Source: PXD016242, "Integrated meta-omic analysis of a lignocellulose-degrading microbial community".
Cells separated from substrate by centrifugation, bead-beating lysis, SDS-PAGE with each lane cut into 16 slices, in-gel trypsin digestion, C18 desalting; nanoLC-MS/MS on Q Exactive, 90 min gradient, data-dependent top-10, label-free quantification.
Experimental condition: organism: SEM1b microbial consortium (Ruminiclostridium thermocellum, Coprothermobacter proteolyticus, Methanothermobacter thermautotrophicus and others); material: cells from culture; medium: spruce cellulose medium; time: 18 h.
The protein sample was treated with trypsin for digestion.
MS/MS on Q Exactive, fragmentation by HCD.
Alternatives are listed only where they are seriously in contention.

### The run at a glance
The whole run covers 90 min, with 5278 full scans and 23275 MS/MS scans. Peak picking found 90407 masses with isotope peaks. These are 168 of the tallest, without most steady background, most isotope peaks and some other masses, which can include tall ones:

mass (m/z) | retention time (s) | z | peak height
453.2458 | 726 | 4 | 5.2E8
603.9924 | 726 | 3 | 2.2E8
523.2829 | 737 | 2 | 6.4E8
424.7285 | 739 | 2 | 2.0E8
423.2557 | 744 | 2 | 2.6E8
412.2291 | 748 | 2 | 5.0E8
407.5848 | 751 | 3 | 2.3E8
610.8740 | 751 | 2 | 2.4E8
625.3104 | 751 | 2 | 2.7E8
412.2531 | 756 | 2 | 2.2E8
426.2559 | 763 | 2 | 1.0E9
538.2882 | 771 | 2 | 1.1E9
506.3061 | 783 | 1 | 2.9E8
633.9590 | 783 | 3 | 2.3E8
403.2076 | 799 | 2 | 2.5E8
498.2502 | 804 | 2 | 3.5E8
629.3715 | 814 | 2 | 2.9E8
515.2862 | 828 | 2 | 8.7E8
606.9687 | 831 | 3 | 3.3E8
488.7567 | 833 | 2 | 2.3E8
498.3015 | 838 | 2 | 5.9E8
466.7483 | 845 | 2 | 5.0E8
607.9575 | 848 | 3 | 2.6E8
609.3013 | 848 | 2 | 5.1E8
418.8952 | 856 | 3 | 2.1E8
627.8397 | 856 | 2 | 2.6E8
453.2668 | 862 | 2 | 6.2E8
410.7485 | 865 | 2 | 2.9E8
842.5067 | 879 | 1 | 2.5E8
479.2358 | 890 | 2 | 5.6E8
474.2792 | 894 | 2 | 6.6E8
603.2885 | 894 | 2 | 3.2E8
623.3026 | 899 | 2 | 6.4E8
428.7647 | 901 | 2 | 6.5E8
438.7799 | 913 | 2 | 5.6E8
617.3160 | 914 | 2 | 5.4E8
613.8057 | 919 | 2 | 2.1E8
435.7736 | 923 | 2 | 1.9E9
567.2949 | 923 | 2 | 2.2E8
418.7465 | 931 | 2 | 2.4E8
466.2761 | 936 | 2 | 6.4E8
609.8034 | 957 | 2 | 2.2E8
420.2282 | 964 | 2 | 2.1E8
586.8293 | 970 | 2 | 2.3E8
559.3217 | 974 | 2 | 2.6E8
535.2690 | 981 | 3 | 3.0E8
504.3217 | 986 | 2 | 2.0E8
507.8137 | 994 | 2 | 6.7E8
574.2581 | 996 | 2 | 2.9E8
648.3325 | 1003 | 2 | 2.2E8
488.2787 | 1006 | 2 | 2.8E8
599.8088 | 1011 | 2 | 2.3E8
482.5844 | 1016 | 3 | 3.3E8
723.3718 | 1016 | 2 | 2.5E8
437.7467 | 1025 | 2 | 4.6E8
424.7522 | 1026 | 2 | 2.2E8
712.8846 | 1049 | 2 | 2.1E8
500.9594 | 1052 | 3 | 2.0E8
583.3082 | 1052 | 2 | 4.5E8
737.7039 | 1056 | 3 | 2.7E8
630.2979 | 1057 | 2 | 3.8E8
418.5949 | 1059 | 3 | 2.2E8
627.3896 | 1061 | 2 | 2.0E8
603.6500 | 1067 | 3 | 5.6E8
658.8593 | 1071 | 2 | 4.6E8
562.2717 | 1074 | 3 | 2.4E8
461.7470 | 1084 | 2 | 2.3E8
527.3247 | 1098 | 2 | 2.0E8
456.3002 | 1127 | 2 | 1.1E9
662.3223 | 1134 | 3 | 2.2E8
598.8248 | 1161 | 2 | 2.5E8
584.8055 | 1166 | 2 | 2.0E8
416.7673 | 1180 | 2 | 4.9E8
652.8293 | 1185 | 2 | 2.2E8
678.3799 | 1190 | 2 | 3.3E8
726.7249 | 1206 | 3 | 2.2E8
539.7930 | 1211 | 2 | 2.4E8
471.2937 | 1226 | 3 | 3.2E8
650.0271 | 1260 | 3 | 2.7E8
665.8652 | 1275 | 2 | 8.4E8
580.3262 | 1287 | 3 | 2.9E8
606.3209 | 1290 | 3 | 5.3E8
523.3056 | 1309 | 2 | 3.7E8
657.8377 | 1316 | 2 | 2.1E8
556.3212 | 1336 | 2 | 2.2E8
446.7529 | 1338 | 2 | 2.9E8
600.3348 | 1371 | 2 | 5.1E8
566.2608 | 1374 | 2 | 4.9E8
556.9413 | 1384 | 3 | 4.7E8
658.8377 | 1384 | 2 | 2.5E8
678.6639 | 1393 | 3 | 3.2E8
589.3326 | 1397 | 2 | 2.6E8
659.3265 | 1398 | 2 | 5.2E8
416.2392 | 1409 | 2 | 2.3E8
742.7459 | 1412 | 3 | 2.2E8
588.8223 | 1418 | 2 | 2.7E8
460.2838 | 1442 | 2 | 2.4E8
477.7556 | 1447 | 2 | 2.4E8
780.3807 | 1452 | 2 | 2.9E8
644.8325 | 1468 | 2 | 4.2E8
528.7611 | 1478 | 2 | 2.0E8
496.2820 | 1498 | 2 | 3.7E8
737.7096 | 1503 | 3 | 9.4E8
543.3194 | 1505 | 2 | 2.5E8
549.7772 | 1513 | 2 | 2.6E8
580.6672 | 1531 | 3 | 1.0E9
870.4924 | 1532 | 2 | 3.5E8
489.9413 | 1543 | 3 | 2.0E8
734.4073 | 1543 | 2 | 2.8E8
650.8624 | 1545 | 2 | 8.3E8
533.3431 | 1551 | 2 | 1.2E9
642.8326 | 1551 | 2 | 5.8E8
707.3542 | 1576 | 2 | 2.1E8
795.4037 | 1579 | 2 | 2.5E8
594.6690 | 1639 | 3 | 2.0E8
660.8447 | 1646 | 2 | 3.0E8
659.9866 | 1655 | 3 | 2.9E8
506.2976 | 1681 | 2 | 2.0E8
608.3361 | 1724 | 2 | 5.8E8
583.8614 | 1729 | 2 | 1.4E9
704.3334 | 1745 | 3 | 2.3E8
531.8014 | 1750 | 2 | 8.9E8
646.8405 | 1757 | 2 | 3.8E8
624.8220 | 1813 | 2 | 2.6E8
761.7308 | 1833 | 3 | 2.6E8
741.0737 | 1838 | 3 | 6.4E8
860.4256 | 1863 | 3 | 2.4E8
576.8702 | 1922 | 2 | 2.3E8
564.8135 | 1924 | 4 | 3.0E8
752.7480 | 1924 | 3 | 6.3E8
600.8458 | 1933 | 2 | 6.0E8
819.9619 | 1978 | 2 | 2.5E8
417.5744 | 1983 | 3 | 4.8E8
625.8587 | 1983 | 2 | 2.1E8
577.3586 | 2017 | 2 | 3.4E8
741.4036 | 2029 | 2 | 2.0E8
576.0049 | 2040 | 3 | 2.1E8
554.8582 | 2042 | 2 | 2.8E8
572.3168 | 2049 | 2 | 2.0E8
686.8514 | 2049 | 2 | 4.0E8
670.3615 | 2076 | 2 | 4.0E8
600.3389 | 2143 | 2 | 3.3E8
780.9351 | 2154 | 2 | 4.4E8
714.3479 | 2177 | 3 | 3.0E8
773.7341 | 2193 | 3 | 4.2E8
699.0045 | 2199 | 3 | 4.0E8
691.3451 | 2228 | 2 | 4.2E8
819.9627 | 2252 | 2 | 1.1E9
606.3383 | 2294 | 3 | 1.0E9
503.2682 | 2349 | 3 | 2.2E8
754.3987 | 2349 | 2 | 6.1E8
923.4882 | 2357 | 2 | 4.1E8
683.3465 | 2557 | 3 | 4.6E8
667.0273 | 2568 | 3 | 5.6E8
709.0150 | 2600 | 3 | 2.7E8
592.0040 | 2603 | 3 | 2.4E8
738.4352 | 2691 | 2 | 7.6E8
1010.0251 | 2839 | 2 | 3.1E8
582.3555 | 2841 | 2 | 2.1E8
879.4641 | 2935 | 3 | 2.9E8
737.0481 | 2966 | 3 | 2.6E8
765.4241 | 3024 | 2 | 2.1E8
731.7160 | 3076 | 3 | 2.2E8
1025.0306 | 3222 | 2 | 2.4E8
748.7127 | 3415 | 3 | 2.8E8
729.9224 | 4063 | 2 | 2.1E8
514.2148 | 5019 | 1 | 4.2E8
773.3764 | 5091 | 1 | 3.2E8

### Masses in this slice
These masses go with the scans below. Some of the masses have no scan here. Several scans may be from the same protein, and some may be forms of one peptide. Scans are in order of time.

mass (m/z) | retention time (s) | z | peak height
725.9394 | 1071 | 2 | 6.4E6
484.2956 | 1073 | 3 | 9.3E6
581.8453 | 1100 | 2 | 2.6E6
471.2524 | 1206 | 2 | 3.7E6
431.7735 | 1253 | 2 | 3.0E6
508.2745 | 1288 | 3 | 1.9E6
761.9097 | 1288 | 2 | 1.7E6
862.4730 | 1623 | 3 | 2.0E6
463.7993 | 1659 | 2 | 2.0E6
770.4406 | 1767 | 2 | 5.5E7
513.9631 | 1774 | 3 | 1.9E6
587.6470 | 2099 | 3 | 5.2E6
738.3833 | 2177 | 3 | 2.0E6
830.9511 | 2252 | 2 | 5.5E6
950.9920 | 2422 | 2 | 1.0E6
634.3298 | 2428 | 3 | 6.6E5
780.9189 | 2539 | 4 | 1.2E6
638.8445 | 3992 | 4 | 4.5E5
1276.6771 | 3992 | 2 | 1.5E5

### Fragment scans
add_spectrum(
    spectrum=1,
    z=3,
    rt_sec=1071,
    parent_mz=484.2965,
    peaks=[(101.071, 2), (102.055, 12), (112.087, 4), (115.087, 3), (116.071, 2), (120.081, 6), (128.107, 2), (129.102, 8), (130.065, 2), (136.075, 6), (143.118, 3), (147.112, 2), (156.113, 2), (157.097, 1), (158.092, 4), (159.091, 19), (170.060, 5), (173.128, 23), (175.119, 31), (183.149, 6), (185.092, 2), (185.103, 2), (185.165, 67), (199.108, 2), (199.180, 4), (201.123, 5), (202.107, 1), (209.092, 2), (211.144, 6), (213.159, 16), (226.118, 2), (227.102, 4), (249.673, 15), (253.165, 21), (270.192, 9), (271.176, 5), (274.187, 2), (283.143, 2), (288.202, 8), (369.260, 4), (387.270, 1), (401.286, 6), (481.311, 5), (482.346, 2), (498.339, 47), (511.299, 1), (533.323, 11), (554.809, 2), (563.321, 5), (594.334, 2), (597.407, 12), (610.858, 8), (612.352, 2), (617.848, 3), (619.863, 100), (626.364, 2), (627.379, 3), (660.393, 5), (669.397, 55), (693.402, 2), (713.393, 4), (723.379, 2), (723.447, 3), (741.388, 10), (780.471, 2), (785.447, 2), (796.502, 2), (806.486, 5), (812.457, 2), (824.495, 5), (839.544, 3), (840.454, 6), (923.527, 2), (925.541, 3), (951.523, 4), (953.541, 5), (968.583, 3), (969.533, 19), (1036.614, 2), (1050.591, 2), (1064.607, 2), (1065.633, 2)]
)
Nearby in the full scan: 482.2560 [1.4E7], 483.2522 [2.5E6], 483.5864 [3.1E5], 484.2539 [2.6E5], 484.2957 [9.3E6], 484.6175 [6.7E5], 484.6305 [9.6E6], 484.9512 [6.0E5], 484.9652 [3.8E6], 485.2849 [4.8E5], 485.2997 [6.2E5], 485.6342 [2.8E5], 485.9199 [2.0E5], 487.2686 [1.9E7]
Peak labels: 175.119: y_1 +R | 288.202: y_2 +L | 401.286: y_3 +L | 498.339: y_4 +P | 249.673: y_4(2+) | 627.379: y_5 +E | 785.447: y_7 +GT | 969.533: y_9 +PS | 563.321: y_10(2+) +R | 619.863: y_11(2+) +L | 669.397: y_12(2+) +V | 213.159: b_2 +IV | 482.346: b_4 +LR | 723.447: b_7 +PSG | 824.495: b_8 +T | 953.541: b_9 +E | 1050.591: b_10 +P | 158.092: y_1-17 | 270.192: y_2-18 | 271.176: y_2-17 | 481.311: y_4-17 | 951.523: y_9-18 | 554.809: y_10-17(2+) | 610.858: y_11-18(2+) | 660.393: y_12-18(2+) | 806.486: b_8-18 | 185.165: a_2 | 796.502: a_8 | 925.541: a_9 | 157.097: int(PS-28) | 183.149: int(PL-28) | 185.092: int(PS) | 199.108: int(EP-28) | 209.092: int(EP-18) | 211.144: int(PL) | 227.102: int(EP) | 369.260: int(VLR) | 102.055: imm E | 112.087: imm R-17
Rank 1: IVLRPSGTEPLLR (confident)
From: Phosphoglucosamine mutase (glmM, B5Y9E8, Coprothermobacter proteolyticus)

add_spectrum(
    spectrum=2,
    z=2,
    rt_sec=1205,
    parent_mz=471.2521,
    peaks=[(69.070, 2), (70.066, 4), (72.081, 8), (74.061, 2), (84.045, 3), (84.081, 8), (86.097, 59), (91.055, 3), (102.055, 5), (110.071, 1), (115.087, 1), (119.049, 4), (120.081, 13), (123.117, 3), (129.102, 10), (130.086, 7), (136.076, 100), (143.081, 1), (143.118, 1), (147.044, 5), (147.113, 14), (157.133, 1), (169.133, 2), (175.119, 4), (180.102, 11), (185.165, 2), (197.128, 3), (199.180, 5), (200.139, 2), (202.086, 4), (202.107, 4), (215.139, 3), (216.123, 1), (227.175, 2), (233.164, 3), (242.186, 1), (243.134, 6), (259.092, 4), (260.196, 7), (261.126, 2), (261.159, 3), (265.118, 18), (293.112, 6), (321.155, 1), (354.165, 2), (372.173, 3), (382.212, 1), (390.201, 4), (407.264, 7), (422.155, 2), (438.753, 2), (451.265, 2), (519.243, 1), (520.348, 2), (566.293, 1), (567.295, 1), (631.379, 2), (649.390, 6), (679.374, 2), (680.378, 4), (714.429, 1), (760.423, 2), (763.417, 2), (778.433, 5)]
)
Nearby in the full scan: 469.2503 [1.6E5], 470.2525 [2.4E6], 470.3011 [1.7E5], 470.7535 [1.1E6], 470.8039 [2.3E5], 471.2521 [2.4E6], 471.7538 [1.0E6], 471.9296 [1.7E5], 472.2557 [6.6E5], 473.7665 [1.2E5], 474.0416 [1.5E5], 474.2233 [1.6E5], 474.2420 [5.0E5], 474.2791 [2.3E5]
Peak labels: 147.113: y_1 +K | 260.196: y_2 +L | 407.264: y_3 +F | 520.348: y_4 +I | 649.390: y_5 +E | 778.433: y_6 +E | 293.112: b_2 +YE | 422.155: b_3 +E | 129.102: y_1-18 | 130.086: y_1-17 | 242.186: y_2-18 | 631.379: y_5-18 | 760.423: y_6-18 | 265.118: a_2 | 215.139: int(EI-28) | 233.164: int(IF-28) | 243.134: int(EI) | 259.092: int(EE) | 261.159: int(IF) | 354.165: int(EEI-18) | 372.173: int(EEI) | 390.201: int(EIF) | 519.243: int(EEIF) | 84.045: imm E-18 | 84.081: imm K-17 | 86.097: imm L/I | 102.055: imm E | 120.081: imm F | 136.076: imm Y
Rank 1: YEEIFLK (tentative); or YEELLFK (tentative)
From: Probable tRNA sulfurtransferase (thiI, L7VJP2, Thermoclostridium stercorarium), if the peptide is right

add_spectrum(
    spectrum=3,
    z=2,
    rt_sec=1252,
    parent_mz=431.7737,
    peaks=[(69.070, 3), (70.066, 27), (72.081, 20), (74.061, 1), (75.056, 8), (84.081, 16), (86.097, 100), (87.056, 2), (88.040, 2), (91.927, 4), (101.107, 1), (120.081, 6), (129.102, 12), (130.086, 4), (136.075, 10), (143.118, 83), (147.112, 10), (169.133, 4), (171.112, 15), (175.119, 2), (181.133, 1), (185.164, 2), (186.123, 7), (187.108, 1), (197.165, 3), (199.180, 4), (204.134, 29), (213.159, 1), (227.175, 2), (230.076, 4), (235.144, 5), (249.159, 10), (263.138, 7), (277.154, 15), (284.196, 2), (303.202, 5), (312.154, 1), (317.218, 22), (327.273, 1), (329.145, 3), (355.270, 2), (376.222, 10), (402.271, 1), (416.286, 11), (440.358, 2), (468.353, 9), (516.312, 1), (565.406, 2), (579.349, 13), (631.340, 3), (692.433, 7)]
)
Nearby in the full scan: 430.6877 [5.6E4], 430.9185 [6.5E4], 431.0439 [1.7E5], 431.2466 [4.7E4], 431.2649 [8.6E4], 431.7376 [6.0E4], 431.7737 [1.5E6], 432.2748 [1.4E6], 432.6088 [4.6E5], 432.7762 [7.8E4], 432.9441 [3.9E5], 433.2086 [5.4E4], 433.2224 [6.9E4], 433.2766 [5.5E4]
Peak labels: 147.112: y_1 +K | 204.134: y_2 +G | 317.218: y_3 +I | 416.286: y_4 +V | 579.349: y_5 +Y | 692.433: y_6 +I | 171.112: b_2 +GI | 284.196: b_3 +I | 129.102: y_1-18 | 130.086: y_1-17 | 186.123: y_2-18 | 187.108: y_2-17 | 143.118: a_2 | 185.164: int(VI-28) | 199.180: int(II-28) | 213.159: int(VI) | 227.175: int(II) | 235.144: int(YV-28) | 249.159: int(IY-28) | 263.138: int(YV) | 277.154: int(IY) | 376.222: int(IYV) | 72.081: imm V | 84.081: imm K-17 | 86.097: imm L/I | 101.107: imm K | 136.075: imm Y
Rank 1: GIIYVIGK (confident)
From: ROK family protein (Cthe_0390, A3DCE9, Acetivibrio thermocellus)

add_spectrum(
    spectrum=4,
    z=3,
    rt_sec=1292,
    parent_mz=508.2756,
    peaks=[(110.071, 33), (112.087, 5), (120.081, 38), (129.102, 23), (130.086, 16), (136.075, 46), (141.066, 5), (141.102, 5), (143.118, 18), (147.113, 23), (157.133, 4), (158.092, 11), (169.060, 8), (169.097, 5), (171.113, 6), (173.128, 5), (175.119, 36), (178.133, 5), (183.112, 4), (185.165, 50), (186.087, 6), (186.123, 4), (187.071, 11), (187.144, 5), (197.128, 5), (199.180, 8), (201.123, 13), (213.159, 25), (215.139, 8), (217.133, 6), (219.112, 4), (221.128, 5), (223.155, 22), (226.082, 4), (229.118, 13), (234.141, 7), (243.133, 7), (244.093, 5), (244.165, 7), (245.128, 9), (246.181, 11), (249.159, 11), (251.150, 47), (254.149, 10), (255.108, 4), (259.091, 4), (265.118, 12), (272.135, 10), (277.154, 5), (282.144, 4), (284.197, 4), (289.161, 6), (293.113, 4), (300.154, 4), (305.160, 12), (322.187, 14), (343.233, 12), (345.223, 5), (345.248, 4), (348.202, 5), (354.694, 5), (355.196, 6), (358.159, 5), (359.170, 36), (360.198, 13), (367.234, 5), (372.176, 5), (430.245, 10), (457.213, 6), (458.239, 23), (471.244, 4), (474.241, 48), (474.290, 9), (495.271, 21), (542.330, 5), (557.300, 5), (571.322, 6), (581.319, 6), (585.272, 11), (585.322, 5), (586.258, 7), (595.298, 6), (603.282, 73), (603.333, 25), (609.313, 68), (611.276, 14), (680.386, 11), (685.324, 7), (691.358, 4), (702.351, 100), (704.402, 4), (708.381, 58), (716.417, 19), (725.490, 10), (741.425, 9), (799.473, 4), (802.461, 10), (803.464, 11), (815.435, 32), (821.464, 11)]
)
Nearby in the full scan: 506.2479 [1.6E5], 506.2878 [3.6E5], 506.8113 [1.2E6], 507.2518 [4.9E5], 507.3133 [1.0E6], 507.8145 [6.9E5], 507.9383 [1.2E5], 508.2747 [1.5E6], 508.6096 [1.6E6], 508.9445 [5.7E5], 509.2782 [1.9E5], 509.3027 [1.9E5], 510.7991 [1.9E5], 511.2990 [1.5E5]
Peak labels: 175.119: y_1 +R | 289.161: y_2 +N | 360.198: y_3 +A | 474.241: y_4 +N | 603.282: y_5 +E | 702.351: y_6 +V | 815.435: y_7 +L | 251.150: b_2 +HL | 348.202: b_3 +P | 495.271: b_4 +F | 609.313: b_5 +N | 305.160: b_5(2+) | 708.381: b_6 +V | 354.694: b_6(2+) | 821.464: b_7 +L | 158.092: y_1-17 | 272.135: y_2-17 | 457.213: y_4-17 | 585.272: y_5-18 | 586.258: y_5-17 | 685.324: y_6-17 | 691.358: b_6-17 | 223.155: a_2 | 581.319: a_5 | 680.386: a_6 | 185.165: int(VL-28) | 186.087: int(NA) | 201.123: int(VE-28) | 213.159: int(VL) | 217.133: int(PF-28) | 226.082: int(EN-18) | 229.118: int(VE) | 244.093: int(EN) | 245.128: int(PF) | 359.170: int(PFN) | 458.239: int(PFNV) | 571.322: int(PFNVL) | 110.071: imm H | 112.087: imm R-17 | 120.081: imm F
Rank 1: HLPFNVLVENANR (confident)
From: ROK family protein (Cthe_0390, A3DCE9, Acetivibrio thermocellus)

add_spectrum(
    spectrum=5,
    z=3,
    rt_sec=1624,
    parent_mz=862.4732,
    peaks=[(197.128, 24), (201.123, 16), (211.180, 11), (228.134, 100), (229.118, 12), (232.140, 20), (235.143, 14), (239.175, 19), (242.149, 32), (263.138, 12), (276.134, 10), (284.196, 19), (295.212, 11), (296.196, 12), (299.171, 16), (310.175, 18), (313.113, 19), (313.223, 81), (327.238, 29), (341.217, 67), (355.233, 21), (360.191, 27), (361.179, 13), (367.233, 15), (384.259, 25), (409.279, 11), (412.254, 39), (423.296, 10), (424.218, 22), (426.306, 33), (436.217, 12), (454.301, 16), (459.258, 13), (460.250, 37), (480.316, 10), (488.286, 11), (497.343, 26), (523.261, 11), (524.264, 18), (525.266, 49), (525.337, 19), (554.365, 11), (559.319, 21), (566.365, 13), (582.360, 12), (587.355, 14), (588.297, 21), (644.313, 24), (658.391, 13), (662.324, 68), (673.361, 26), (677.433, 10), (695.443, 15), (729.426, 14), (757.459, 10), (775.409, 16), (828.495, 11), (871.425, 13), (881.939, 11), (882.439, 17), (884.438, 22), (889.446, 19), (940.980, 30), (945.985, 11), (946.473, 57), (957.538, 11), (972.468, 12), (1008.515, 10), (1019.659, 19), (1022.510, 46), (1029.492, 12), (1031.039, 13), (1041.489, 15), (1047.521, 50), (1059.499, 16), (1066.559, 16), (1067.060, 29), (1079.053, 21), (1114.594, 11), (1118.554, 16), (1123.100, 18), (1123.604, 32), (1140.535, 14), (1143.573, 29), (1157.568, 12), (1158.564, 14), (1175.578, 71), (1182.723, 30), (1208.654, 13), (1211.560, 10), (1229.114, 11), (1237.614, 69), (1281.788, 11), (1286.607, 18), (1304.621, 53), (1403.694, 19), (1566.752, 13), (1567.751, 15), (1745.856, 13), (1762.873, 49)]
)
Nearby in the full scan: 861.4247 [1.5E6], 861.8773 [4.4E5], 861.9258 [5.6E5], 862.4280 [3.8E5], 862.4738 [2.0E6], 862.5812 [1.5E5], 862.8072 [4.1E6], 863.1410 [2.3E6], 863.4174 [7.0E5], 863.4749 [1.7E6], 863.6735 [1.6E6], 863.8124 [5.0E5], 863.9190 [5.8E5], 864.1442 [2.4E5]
Peak labels: none made
Rank 1: unidentified

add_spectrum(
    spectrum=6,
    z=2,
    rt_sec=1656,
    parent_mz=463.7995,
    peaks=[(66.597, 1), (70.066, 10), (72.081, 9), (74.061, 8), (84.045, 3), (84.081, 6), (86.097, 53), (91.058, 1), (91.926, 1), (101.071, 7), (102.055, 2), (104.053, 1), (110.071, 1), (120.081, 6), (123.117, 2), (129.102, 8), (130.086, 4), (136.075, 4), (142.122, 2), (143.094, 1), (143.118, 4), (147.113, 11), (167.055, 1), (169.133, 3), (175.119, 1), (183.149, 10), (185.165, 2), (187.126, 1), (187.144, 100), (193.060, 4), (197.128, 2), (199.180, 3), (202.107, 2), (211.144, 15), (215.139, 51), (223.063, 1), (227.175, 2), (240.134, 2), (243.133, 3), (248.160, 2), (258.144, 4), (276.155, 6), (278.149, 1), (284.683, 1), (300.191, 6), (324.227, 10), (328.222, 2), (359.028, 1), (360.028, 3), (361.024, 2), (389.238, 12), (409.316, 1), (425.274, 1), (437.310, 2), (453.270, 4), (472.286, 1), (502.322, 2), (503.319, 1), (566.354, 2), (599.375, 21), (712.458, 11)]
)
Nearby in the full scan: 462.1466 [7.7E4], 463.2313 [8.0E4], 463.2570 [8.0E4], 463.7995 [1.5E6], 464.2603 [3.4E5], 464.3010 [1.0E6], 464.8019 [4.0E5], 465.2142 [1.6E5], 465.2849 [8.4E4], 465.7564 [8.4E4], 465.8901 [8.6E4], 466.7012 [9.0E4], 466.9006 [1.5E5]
Peak labels: 147.113: y_1 +K | 502.322: y_4 +ELL | 211.144: b_2 +LP | 425.274: b_4 +TL | 129.102: y_1-18 | 130.086: y_1-17 | 183.149: a_2 | 70.066: imm P | 74.061: imm T | 84.045: imm E-18 | 84.081: imm K-17 | 86.097: imm L/I | 102.055: imm E
Rank 1: LPTLELLK (fairly confident)
From: RNA polymerase sigma factor SigI6 (sigI6, A3DH98, Acetivibrio thermocellus)

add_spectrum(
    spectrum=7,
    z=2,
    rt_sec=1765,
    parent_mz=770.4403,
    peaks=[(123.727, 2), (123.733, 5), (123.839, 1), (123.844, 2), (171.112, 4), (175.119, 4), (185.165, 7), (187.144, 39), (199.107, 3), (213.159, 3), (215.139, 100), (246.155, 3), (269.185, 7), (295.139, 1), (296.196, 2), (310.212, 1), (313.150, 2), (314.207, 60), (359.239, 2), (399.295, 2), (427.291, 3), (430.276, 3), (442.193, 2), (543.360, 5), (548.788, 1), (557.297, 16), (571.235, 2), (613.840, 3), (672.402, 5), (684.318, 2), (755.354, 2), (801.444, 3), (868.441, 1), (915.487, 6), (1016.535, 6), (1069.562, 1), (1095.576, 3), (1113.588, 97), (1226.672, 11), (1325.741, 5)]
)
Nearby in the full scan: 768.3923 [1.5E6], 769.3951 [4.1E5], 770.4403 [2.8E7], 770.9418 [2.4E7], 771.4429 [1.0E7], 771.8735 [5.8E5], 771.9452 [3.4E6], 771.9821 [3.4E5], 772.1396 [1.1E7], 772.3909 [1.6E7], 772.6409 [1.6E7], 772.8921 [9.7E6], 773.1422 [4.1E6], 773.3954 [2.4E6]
Peak labels: 175.119: y_1 +R | 246.155: y_2 +A | 359.239: y_3 +I | 430.276: y_4 +A | 543.360: y_5 +L | 672.402: y_6 +E | 801.444: y_7 +E | 915.487: y_8 +N | 1016.535: y_9 +T | 1113.588: y_10 +P | 557.297: y_10(2+) | 1226.672: y_11 +I | 613.840: y_11(2+) | 1325.741: y_12 +V | 215.139: b_2 +TL | 314.207: b_3 +V | 427.291: b_4 +I | 1095.576: y_10-18 | 548.788: y_10-17(2+) | 296.196: b_3-18 | 187.144: a_2 | 399.295: a_4 | 171.112: int(PT-28) | 185.165: int(LV-28) | 199.107: int(PT) | 213.159: int(LV) | 295.139: int(PTN-18) | 310.212: int(VIP) | 313.150: int(PTN) | 442.193: int(PTNE) | 571.235: int(PTNEE) | 684.318: int(PTNEEL)
Rank 1: TLVIPTNEELAIAR (leaning)

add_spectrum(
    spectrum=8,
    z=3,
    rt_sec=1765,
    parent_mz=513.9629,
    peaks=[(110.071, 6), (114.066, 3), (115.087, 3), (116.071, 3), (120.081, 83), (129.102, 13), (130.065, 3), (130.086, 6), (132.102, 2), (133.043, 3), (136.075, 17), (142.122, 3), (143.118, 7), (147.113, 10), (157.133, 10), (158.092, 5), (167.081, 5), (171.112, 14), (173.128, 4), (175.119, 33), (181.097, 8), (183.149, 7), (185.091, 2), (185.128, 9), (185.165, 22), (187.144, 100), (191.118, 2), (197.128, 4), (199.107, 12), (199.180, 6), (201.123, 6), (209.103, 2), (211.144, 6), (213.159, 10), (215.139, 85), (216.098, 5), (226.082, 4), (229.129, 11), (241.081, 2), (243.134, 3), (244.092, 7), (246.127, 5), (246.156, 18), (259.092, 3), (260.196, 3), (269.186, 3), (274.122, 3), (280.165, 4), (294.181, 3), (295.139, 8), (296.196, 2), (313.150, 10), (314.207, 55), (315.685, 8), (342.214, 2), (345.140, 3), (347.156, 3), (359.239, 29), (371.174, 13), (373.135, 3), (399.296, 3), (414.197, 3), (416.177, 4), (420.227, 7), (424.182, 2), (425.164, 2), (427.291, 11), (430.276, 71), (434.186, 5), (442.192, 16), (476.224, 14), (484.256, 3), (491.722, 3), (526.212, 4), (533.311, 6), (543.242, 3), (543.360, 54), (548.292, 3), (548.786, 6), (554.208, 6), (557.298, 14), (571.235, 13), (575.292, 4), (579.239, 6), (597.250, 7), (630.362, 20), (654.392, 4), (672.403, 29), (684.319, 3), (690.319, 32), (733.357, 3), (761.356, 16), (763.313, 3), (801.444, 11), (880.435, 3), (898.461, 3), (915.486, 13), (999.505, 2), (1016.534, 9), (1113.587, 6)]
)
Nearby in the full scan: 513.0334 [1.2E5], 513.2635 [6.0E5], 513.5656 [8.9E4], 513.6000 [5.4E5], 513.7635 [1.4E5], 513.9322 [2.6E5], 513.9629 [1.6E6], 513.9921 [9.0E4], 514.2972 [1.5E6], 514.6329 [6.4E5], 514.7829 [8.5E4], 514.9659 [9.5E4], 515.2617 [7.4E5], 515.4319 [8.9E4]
Peak labels: 175.119: y_1 +R | 246.156: y_2 +A | 359.239: y_3 +I | 430.276: y_4 +A | 543.360: y_5 +L | 672.403: y_6 +E | 801.444: y_7 +E | 915.486: y_8 +N | 1016.534: y_9 +T | 1113.587: y_10 +P | 557.298: y_10(2+) | 215.139: b_2 +TL | 314.207: b_3 +V | 427.291: b_4 +I | 158.092: y_1-17 | 229.129: y_2-17 | 342.214: y_3-17 | 654.392: y_6-18 | 898.461: y_8-17 | 999.505: y_9-17 | 548.292: y_10-18(2+) | 548.786: y_10-17(2+) | 197.128: b_2-18 | 296.196: b_3-18 | 187.144: a_2 | 399.296: a_4 | 157.133: int(LA-28) | 171.112: int(PT-28) | 181.097: int(PT-18) | 183.149: int(IP-28) | 185.128: int(LA) | 185.165: int(LV-28) | 199.107: int(PT) | 211.144: int(IP) | 213.159: int(LV) | 216.098: int(TN) | 226.082: int(NE-18) | 241.081: int(EE-18) | 243.134: int(EL) | 244.092: int(NE) | 259.092: int(EE) | 295.139: int(PTN-18) | 313.150: int(PTN) | 345.140: int(TNE) | 373.135: int(NEE) | 442.192: int(PTNE) | 571.235: int(PTNEE) | 684.319: int(PTNEEL)
Rank 1: TLVIPTNEELAIAR (leaning)

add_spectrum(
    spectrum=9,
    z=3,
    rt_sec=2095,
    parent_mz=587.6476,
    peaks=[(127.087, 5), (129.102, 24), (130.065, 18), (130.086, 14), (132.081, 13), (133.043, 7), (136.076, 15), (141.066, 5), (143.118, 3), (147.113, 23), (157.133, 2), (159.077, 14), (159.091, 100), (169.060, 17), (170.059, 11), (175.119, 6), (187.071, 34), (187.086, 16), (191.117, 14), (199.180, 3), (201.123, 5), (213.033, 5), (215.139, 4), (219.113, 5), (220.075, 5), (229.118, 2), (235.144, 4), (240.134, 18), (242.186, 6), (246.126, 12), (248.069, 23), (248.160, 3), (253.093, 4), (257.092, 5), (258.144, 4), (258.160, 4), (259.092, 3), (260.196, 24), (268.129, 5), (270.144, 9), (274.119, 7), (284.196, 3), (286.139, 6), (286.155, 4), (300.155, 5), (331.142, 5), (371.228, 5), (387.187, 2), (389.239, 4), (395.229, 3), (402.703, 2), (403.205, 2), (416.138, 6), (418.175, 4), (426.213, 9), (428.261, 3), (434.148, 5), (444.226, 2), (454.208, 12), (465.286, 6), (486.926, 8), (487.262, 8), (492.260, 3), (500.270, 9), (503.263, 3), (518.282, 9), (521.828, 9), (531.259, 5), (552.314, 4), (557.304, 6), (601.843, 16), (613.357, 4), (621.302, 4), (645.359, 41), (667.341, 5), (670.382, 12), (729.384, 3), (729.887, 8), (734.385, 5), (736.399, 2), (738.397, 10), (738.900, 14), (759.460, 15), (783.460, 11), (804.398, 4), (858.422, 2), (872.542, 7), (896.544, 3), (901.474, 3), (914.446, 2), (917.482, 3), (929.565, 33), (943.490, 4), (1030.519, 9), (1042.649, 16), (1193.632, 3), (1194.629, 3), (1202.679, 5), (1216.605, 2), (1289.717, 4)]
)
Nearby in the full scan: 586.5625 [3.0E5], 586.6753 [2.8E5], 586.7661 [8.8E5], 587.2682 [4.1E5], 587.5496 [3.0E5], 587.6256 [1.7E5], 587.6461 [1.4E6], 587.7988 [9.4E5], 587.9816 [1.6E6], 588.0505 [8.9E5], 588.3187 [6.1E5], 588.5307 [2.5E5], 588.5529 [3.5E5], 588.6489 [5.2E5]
Peak labels: 147.113: y_1 +K | 260.196: y_2 +I | 389.239: y_3 +E | 759.460: y_6 +LEK | 872.542: y_7 +L | 929.565: y_8 +G | 465.286: y_8(2+) | 1042.649: y_9 +L | 521.828: y_9(2+) | 1289.717: y_11 +C[+57.0215]S | 645.359: y_11(2+) | 738.397: y_12(2+) +W | 187.071: b_2 +EG | 286.139: b_3 +V | 129.102: y_1-18 | 130.086: y_1-17 | 242.186: y_2-18 | 371.228: y_3-18 | 428.261: y_7-17(2+) | 729.887: y_12-17(2+) | 169.060: b_2-18 | 268.129: b_3-18 | 454.208: b_4-18 | 159.077: a_2 | 258.144: a_3 | 201.123: int(SL) | 220.075: int(C[+57.0215]S-28) | 248.069: int(C[+57.0215]S) | 258.160: int(VW-28) | 284.196: int(LGL) | 286.155: int(VW) | 387.187: int(EKE) | 416.138: int(WC[+57.0215]S-18) | 418.175: int(C[+57.0215]SLG) | 434.148: int(WC[+57.0215]S) | 500.270: int(LEKE) | 133.043: imm C(cam) | 159.091: imm W | 738.900: y_12(2+) M+1
Rank 1: EGVWC[+57.0215]SLGLLEKEIK (leaning); or EGVWC[+57.0215]SLGLLKEEIK (doubtful); or EGVWSC[+57.0215]LGLLEKEIK (doubtful)
From: D-alanine--D-alanine ligase (ddl, A0A1H3EQL3, Tepidimicrobium xylanilyticum), if the peptide is right

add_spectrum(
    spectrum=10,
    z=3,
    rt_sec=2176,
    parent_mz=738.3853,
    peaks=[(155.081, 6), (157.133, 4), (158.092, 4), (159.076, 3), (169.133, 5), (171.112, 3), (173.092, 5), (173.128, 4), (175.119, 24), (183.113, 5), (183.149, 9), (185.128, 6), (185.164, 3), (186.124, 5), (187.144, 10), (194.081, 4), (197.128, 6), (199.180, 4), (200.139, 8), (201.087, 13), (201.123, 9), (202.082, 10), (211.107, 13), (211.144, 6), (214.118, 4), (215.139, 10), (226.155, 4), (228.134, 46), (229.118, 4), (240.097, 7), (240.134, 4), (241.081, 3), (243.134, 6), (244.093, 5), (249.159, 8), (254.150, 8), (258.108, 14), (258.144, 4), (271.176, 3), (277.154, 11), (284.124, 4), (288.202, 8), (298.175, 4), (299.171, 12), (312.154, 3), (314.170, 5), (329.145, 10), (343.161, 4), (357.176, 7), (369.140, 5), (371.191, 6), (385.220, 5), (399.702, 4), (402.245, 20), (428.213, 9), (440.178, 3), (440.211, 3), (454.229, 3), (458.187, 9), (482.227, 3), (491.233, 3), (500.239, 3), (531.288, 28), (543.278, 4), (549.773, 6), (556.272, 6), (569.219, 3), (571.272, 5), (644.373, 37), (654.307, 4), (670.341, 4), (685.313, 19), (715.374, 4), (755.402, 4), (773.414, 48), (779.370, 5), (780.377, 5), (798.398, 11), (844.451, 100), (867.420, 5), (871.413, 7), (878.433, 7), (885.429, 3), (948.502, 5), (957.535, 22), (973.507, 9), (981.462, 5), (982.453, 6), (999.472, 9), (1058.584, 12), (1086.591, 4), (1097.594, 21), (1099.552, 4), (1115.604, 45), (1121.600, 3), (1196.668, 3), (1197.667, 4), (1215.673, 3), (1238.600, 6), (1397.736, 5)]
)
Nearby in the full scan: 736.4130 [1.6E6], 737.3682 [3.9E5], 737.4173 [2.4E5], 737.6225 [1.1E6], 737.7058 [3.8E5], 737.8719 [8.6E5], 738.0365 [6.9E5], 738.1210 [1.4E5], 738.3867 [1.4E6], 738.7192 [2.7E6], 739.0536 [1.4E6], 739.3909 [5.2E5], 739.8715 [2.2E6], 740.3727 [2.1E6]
Peak labels: 175.119: y_1 +R | 288.202: y_2 +I | 402.245: y_3 +N | 531.288: y_4 +E | 644.373: y_5 +L | 773.414: y_6 +E | 844.451: y_7 +A | 957.535: y_8 +I | 1058.584: y_9 +T | 1115.604: y_10 +G | 228.134: b_2 +VQ | 299.171: b_3 +A | 428.213: b_4 +E | 556.272: b_5 +Q | 685.313: b_6 +E | 798.398: b_7 +L | 885.429: b_8 +S | 999.472: b_9 +N | 158.092: y_1-17 | 385.220: y_3-17 | 755.402: y_6-18 | 1097.594: y_10-18 | 1196.668: y_11-18 | 1397.736: y_13-18 | 211.107: b_2-17 | 867.420: b_8-18 | 981.462: b_9-18 | 982.453: b_9-17 | 1238.600: b_12-18 | 200.139: a_2 | 271.176: a_3 | 157.133: int(IA-28) | 159.076: int(GT) | 173.092: int(AE-28) | 173.128: int(LS-28) | 183.113: int(LS-18) | 185.128: int(IA) | 186.124: int(NV-28) | 187.144: int(TI-28) | 197.128: int(TI-18) | 201.087: int(AE) | 201.123: int(LS) | 202.082: int(SN) | 214.118: int(NV) | 215.139: int(TI) | 240.097: int(EQ-18) | 240.134: int(VGT-18) | 243.134: int(EL) | 244.093: int(EN) | 258.108: int(EQ) | 258.144: int(VGT) | 314.170: int(IAE) | 329.145: int(QAE) | 357.176: int(LEN) | 371.191: int(QEL) | 458.187: int(AEQE) | 1197.667: y_11-18 M+1
Rank 1: VQAEQELSNVGTIAELENIR (confident)
From: Phenylalanine--tRNA ligase alpha subunit (pheS, A3DBX6, Acetivibrio thermocellus)

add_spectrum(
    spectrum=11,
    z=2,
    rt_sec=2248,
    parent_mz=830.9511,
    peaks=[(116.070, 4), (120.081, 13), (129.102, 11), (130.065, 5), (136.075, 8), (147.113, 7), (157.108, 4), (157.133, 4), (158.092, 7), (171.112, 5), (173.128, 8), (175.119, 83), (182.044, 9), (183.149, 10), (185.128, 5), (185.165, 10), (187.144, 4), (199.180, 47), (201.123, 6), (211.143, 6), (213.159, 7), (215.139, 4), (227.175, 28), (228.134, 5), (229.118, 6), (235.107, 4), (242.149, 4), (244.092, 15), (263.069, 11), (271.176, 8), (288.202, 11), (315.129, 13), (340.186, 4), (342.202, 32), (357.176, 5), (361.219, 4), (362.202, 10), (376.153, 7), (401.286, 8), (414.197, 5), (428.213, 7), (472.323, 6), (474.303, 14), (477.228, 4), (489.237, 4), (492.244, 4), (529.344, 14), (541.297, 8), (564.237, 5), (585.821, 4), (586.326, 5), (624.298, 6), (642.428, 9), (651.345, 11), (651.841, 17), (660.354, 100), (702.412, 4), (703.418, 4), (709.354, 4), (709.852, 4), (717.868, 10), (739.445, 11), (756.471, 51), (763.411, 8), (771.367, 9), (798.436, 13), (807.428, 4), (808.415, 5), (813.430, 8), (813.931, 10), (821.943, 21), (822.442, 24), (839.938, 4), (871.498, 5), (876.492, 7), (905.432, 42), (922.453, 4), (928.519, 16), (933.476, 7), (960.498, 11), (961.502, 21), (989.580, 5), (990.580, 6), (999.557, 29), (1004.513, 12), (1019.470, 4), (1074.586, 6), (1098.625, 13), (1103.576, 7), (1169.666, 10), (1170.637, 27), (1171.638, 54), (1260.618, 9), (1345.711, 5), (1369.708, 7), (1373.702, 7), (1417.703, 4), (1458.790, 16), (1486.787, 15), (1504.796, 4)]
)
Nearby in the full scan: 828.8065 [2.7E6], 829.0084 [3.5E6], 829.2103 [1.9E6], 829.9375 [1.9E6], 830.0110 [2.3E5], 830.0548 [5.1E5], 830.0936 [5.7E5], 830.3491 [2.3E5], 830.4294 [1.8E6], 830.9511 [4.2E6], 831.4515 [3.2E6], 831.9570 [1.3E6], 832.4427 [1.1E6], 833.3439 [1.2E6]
Peak labels: none made
Rank 1: unidentified

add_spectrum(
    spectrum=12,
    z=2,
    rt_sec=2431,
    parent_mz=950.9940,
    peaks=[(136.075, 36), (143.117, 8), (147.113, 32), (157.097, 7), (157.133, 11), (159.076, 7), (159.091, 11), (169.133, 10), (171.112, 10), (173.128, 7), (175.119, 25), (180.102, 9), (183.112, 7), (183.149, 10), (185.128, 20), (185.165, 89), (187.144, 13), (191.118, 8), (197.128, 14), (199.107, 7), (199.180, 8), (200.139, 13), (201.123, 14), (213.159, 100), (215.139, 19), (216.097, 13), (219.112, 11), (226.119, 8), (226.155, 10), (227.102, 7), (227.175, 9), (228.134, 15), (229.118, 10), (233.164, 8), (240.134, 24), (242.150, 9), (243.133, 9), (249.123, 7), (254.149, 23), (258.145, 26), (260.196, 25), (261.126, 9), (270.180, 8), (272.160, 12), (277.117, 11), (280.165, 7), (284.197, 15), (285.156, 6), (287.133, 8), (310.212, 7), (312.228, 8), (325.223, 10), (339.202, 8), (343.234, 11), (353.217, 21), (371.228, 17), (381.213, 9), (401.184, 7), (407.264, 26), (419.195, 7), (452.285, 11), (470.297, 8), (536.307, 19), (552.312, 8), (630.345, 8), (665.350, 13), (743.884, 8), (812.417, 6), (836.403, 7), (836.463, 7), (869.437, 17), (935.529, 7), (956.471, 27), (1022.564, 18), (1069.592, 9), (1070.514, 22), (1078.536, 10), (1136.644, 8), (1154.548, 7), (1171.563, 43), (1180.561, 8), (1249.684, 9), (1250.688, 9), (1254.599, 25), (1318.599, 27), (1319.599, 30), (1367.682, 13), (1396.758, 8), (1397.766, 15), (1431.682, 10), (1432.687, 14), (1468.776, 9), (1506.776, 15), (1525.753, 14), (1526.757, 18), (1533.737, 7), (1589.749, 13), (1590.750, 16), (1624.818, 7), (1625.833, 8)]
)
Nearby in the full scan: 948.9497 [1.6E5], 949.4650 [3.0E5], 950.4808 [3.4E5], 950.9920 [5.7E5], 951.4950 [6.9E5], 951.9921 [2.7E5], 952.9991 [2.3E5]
Peak labels: 147.113: y_1 +K | 260.196: y_2 +L | 407.264: y_3 +F | 536.307: y_4 +E | 665.350: y_5 +E | 812.417: y_6 +F | 869.437: y_7 +G | 956.471: y_8 +S | 1070.514: y_9 +N | 1171.563: y_10 +T | 1318.599: y_11 +M[+15.9949] | 1431.682: y_12 +L | 1589.749: y_14 +GT | 213.159: b_2 +LV | 312.228: b_3 +V | 470.297: b_5 +GT | 1254.599: y_11-64 | 1367.682: y_12-64 | 1525.753: y_14-64 | 1624.818: y_15-64 | 836.403: y_15-17(2+) | 452.285: b_5-18 | 185.165: a_2 | 240.134: int(VGT-18) | 254.149: int(GTL-18) | 258.145: int(VGT) | 272.160: int(GTL) | 371.228: int(VGTL) | 419.195: int(GTLM[+15.9949]) | 1319.599: y_11 M+1 | 1432.687: y_12 M+1 | 1526.757: y_14-64 M+1 | 1590.750: y_14 M+1 | 1625.833: y_15-64 M+1
Rank 1: LVVGTLM[+15.9949]TNSGFEEFLK (confident)
From: Phosphoglucosamine mutase (glmM, B5Y9E8, Coprothermobacter proteolyticus)

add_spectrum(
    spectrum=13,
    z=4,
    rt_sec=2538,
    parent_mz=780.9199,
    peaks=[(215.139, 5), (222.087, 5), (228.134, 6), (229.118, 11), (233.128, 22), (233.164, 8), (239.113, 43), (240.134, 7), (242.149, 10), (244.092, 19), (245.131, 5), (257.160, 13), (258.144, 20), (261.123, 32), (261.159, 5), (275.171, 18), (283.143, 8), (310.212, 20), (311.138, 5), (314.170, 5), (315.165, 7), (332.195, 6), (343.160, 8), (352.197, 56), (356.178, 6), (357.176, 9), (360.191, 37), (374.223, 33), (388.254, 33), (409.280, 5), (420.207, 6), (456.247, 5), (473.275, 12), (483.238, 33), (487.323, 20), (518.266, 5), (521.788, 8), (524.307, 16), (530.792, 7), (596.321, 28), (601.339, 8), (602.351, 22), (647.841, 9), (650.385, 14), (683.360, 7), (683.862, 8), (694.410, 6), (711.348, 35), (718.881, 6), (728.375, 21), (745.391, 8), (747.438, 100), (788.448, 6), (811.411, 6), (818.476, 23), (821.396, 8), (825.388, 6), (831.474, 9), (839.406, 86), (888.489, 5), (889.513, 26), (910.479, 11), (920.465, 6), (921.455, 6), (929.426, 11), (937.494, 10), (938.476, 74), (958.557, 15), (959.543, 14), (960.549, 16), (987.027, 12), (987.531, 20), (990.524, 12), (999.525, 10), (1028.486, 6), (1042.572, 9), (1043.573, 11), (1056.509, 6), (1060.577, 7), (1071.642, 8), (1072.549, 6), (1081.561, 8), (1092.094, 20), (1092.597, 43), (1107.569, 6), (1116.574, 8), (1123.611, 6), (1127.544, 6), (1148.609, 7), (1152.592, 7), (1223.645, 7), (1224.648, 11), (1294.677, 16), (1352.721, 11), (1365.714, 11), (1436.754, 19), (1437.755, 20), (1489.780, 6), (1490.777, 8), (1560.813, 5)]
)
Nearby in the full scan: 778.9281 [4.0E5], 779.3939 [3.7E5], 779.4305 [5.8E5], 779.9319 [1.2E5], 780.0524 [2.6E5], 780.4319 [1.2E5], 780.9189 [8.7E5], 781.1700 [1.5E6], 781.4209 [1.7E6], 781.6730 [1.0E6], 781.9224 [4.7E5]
Peak labels: 275.171: y_2 +QK | 388.254: y_3 +L | 487.323: y_4 +V | 650.385: y_5 +Y | 747.438: y_6 +P | 374.223: y_6(2+) | 818.476: y_7 +A | 889.513: y_8 +A | 960.549: y_9 +A | 1123.611: y_10 +Y | 1352.721: y_13 +GAT | 1489.780: y_14 +H | 745.391: y_14(2+) | 1560.813: y_15 +A | 937.494: y_18(2+) +VDV | 987.027: y_19(2+) +V | 1043.573: y_20(2+) +L | 1092.094: y_21(2+) +P | 239.113: b_2 +TH | 352.197: b_3 +L | 483.238: b_4 +M | 596.321: b_5 +L | 711.348: b_6 +D | 356.178: b_6(2+) | 839.406: b_7 +Q | 420.207: b_7(2+) | 938.476: b_8 +V | 518.266: b_9(2+) +P | 1148.609: b_10 +L | 999.525: b_19(2+) | 1116.574: b_21(2+) +YA | 257.160: y_2-18 | 258.144: y_2-17 | 821.396: b_7-18 | 920.465: b_8-18 | 921.455: b_8-17 | 990.524: b_19-18(2+) | 1072.549: b_20-17(2+) | 1107.569: b_21-18(2+) | 811.411: a_7 | 910.479: a_8 | 228.134: int(QV) | 229.118: int(LD) | 233.128: int(PY-28) | 240.134: int(AAP) | 242.149: int(LQ) | 244.092: int(DQ) | 245.131: int(LM) | 261.123: int(PY) | 310.212: int(VPL) | 314.170: int(VVD) | 343.160: int(DQV) | 357.176: int(LDQ) | 360.191: int(PYV) | 409.280: int(VPLV) | 456.247: int(LDQV) | 473.275: int(PYVL) | 524.307: int(PLVVD) | 987.531: y_19(2+) M+1 | 1092.597: y_21(2+) M+1 | 1490.777: y_14 M+1
Rank 1: THLMLDQVPLVVDVAHGATYAAAPYVLQK (confident)
From: Phosphoglucosamine mutase (glmM, B5Y9E8, Coprothermobacter proteolyticus)

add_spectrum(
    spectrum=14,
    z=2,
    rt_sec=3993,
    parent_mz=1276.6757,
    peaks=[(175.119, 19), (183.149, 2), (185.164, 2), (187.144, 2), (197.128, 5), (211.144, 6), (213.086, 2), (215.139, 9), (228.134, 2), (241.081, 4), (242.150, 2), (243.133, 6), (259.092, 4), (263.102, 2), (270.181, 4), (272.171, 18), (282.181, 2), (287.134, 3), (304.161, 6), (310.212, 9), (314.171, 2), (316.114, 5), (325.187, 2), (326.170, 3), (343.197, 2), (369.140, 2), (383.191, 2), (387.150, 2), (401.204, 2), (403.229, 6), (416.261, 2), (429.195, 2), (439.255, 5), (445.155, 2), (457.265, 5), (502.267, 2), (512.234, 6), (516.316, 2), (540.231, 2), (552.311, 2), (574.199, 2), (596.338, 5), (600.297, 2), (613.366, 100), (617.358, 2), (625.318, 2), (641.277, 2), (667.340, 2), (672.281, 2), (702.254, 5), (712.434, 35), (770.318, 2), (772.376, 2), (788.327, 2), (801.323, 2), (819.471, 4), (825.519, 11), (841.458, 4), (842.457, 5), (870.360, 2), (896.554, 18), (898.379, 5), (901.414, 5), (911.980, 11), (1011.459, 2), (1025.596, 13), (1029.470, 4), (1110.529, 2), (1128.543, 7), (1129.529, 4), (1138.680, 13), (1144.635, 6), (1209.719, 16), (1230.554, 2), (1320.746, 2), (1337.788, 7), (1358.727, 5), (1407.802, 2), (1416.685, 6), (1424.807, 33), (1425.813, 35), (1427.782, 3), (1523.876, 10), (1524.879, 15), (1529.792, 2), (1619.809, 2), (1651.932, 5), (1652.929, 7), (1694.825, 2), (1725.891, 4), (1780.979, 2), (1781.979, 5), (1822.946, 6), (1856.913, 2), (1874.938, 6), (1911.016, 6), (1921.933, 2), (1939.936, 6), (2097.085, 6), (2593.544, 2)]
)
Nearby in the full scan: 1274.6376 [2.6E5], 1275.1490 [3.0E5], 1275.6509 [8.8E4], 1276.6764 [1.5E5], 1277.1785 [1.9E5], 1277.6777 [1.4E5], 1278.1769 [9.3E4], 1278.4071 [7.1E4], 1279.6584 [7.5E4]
Peak labels: 175.119: y_1 +R | 304.161: y_2 +E | 403.229: y_3 +V | 516.316: y_4 +L | 613.366: y_5 +P | 712.434: y_6 +V | 825.519: y_7 +I | 896.554: y_8 +A | 1025.596: y_9 +E | 1138.680: y_10 +L | 1209.719: y_11 +A | 1424.807: y_13 +SQ | 1523.876: y_14 +V | 1651.932: y_15 +Q | 1780.979: y_16 +E | 215.139: b_2 +IT | 457.265: b_4 +IE | 772.376: b_7 +GEE | 901.414: b_8 +E | 1029.470: b_9 +Q | 1128.543: b_10 +V | 287.134: y_2-17 | 596.338: y_5-17 | 1320.746: y_12-17 | 197.128: b_2-18 | 310.212: b_3-18 | 439.255: b_4-18 | 625.318: b_6-18 | 1011.459: b_9-18 | 1110.529: b_10-18 | 187.144: a_2 | 183.149: int(PL-28) | 211.144: int(PL) | 228.134: int(QV) | 241.081: int(EE-18) | 243.133: int(IE) | 259.092: int(EE) | 314.171: int(ALE) | 316.114: int(EGE) | 369.140: int(EEQ-18) | 387.150: int(EEQ) | 401.204: int(TIEG) | 429.195: int(IEGE) | 445.155: int(EGEE) | 1425.813: y_13 M+1 | 1524.879: y_14 M+1 | 1652.929: y_15 M+1
Rank 1: ITIEGEEEQVSQALEAIVPLVER (confident)
From: Phosphoglucosamine mutase (glmM, B5Y9E8, Coprothermobacter proteolyticus)

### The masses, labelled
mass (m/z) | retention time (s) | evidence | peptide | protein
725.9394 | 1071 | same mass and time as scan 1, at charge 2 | IVLRPSGTEPLLR | glmM
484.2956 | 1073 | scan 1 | IVLRPSGTEPLLR | glmM
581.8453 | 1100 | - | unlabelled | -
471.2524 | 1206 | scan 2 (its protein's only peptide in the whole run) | YEEIFLK (uncertain) | thiI, if the peptide is right (rests on one peptide)
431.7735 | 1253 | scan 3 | GIIYVIGK | ROK family protein (A3DCE9)
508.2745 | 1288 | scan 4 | HLPFNVLVENANR | ROK family protein (A3DCE9)
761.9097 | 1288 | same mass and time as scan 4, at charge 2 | HLPFNVLVENANR | ROK family protein (A3DCE9)
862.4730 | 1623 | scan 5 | unlabelled | -
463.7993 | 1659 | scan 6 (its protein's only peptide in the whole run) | LPTLELLK | sigI6 (rests on one peptide)
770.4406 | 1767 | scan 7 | TLVIPTNEELAIAR (uncertain) | -
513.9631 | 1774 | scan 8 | TLVIPTNEELAIAR (uncertain) | -
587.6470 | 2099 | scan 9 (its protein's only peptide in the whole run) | EGVWC[+57.0215]SLGLLEKEIK (uncertain) | ddl, if the peptide is right (rests on one peptide)
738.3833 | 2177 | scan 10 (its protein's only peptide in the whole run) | VQAEQELSNVGTIAELENIR | pheS (rests on one peptide)
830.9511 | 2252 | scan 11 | unlabelled | -
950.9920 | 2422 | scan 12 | LVVGTLM[+15.9949]TNSGFEEFLK | glmM
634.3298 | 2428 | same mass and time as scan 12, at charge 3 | LVVGTLM[+15.9949]TNSGFEEFLK | glmM
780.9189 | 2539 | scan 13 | THLMLDQVPLVVDVAHGATYAAAPYVLQK | glmM
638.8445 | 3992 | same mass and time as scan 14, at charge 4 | ITIEGEEEQVSQALEAIVPLVER | glmM
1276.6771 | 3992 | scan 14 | ITIEGEEEQVSQALEAIVPLVER | glmM

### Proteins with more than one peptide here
- Scans 1, 12, 13 and 14: 4 peptides of Phosphoglucosamine mutase (glmM, B5Y9E8, Coprothermobacter proteolyticus). These scans cover residues 167-195, 279-295 and 409-444 of its 448 residues.
- Scans 3 and 4: 2 peptides of ROK family protein (Cthe_0390, A3DCE9, Acetivibrio thermocellus). These scans cover residues 57-64 and 182-194 of its 404 residues.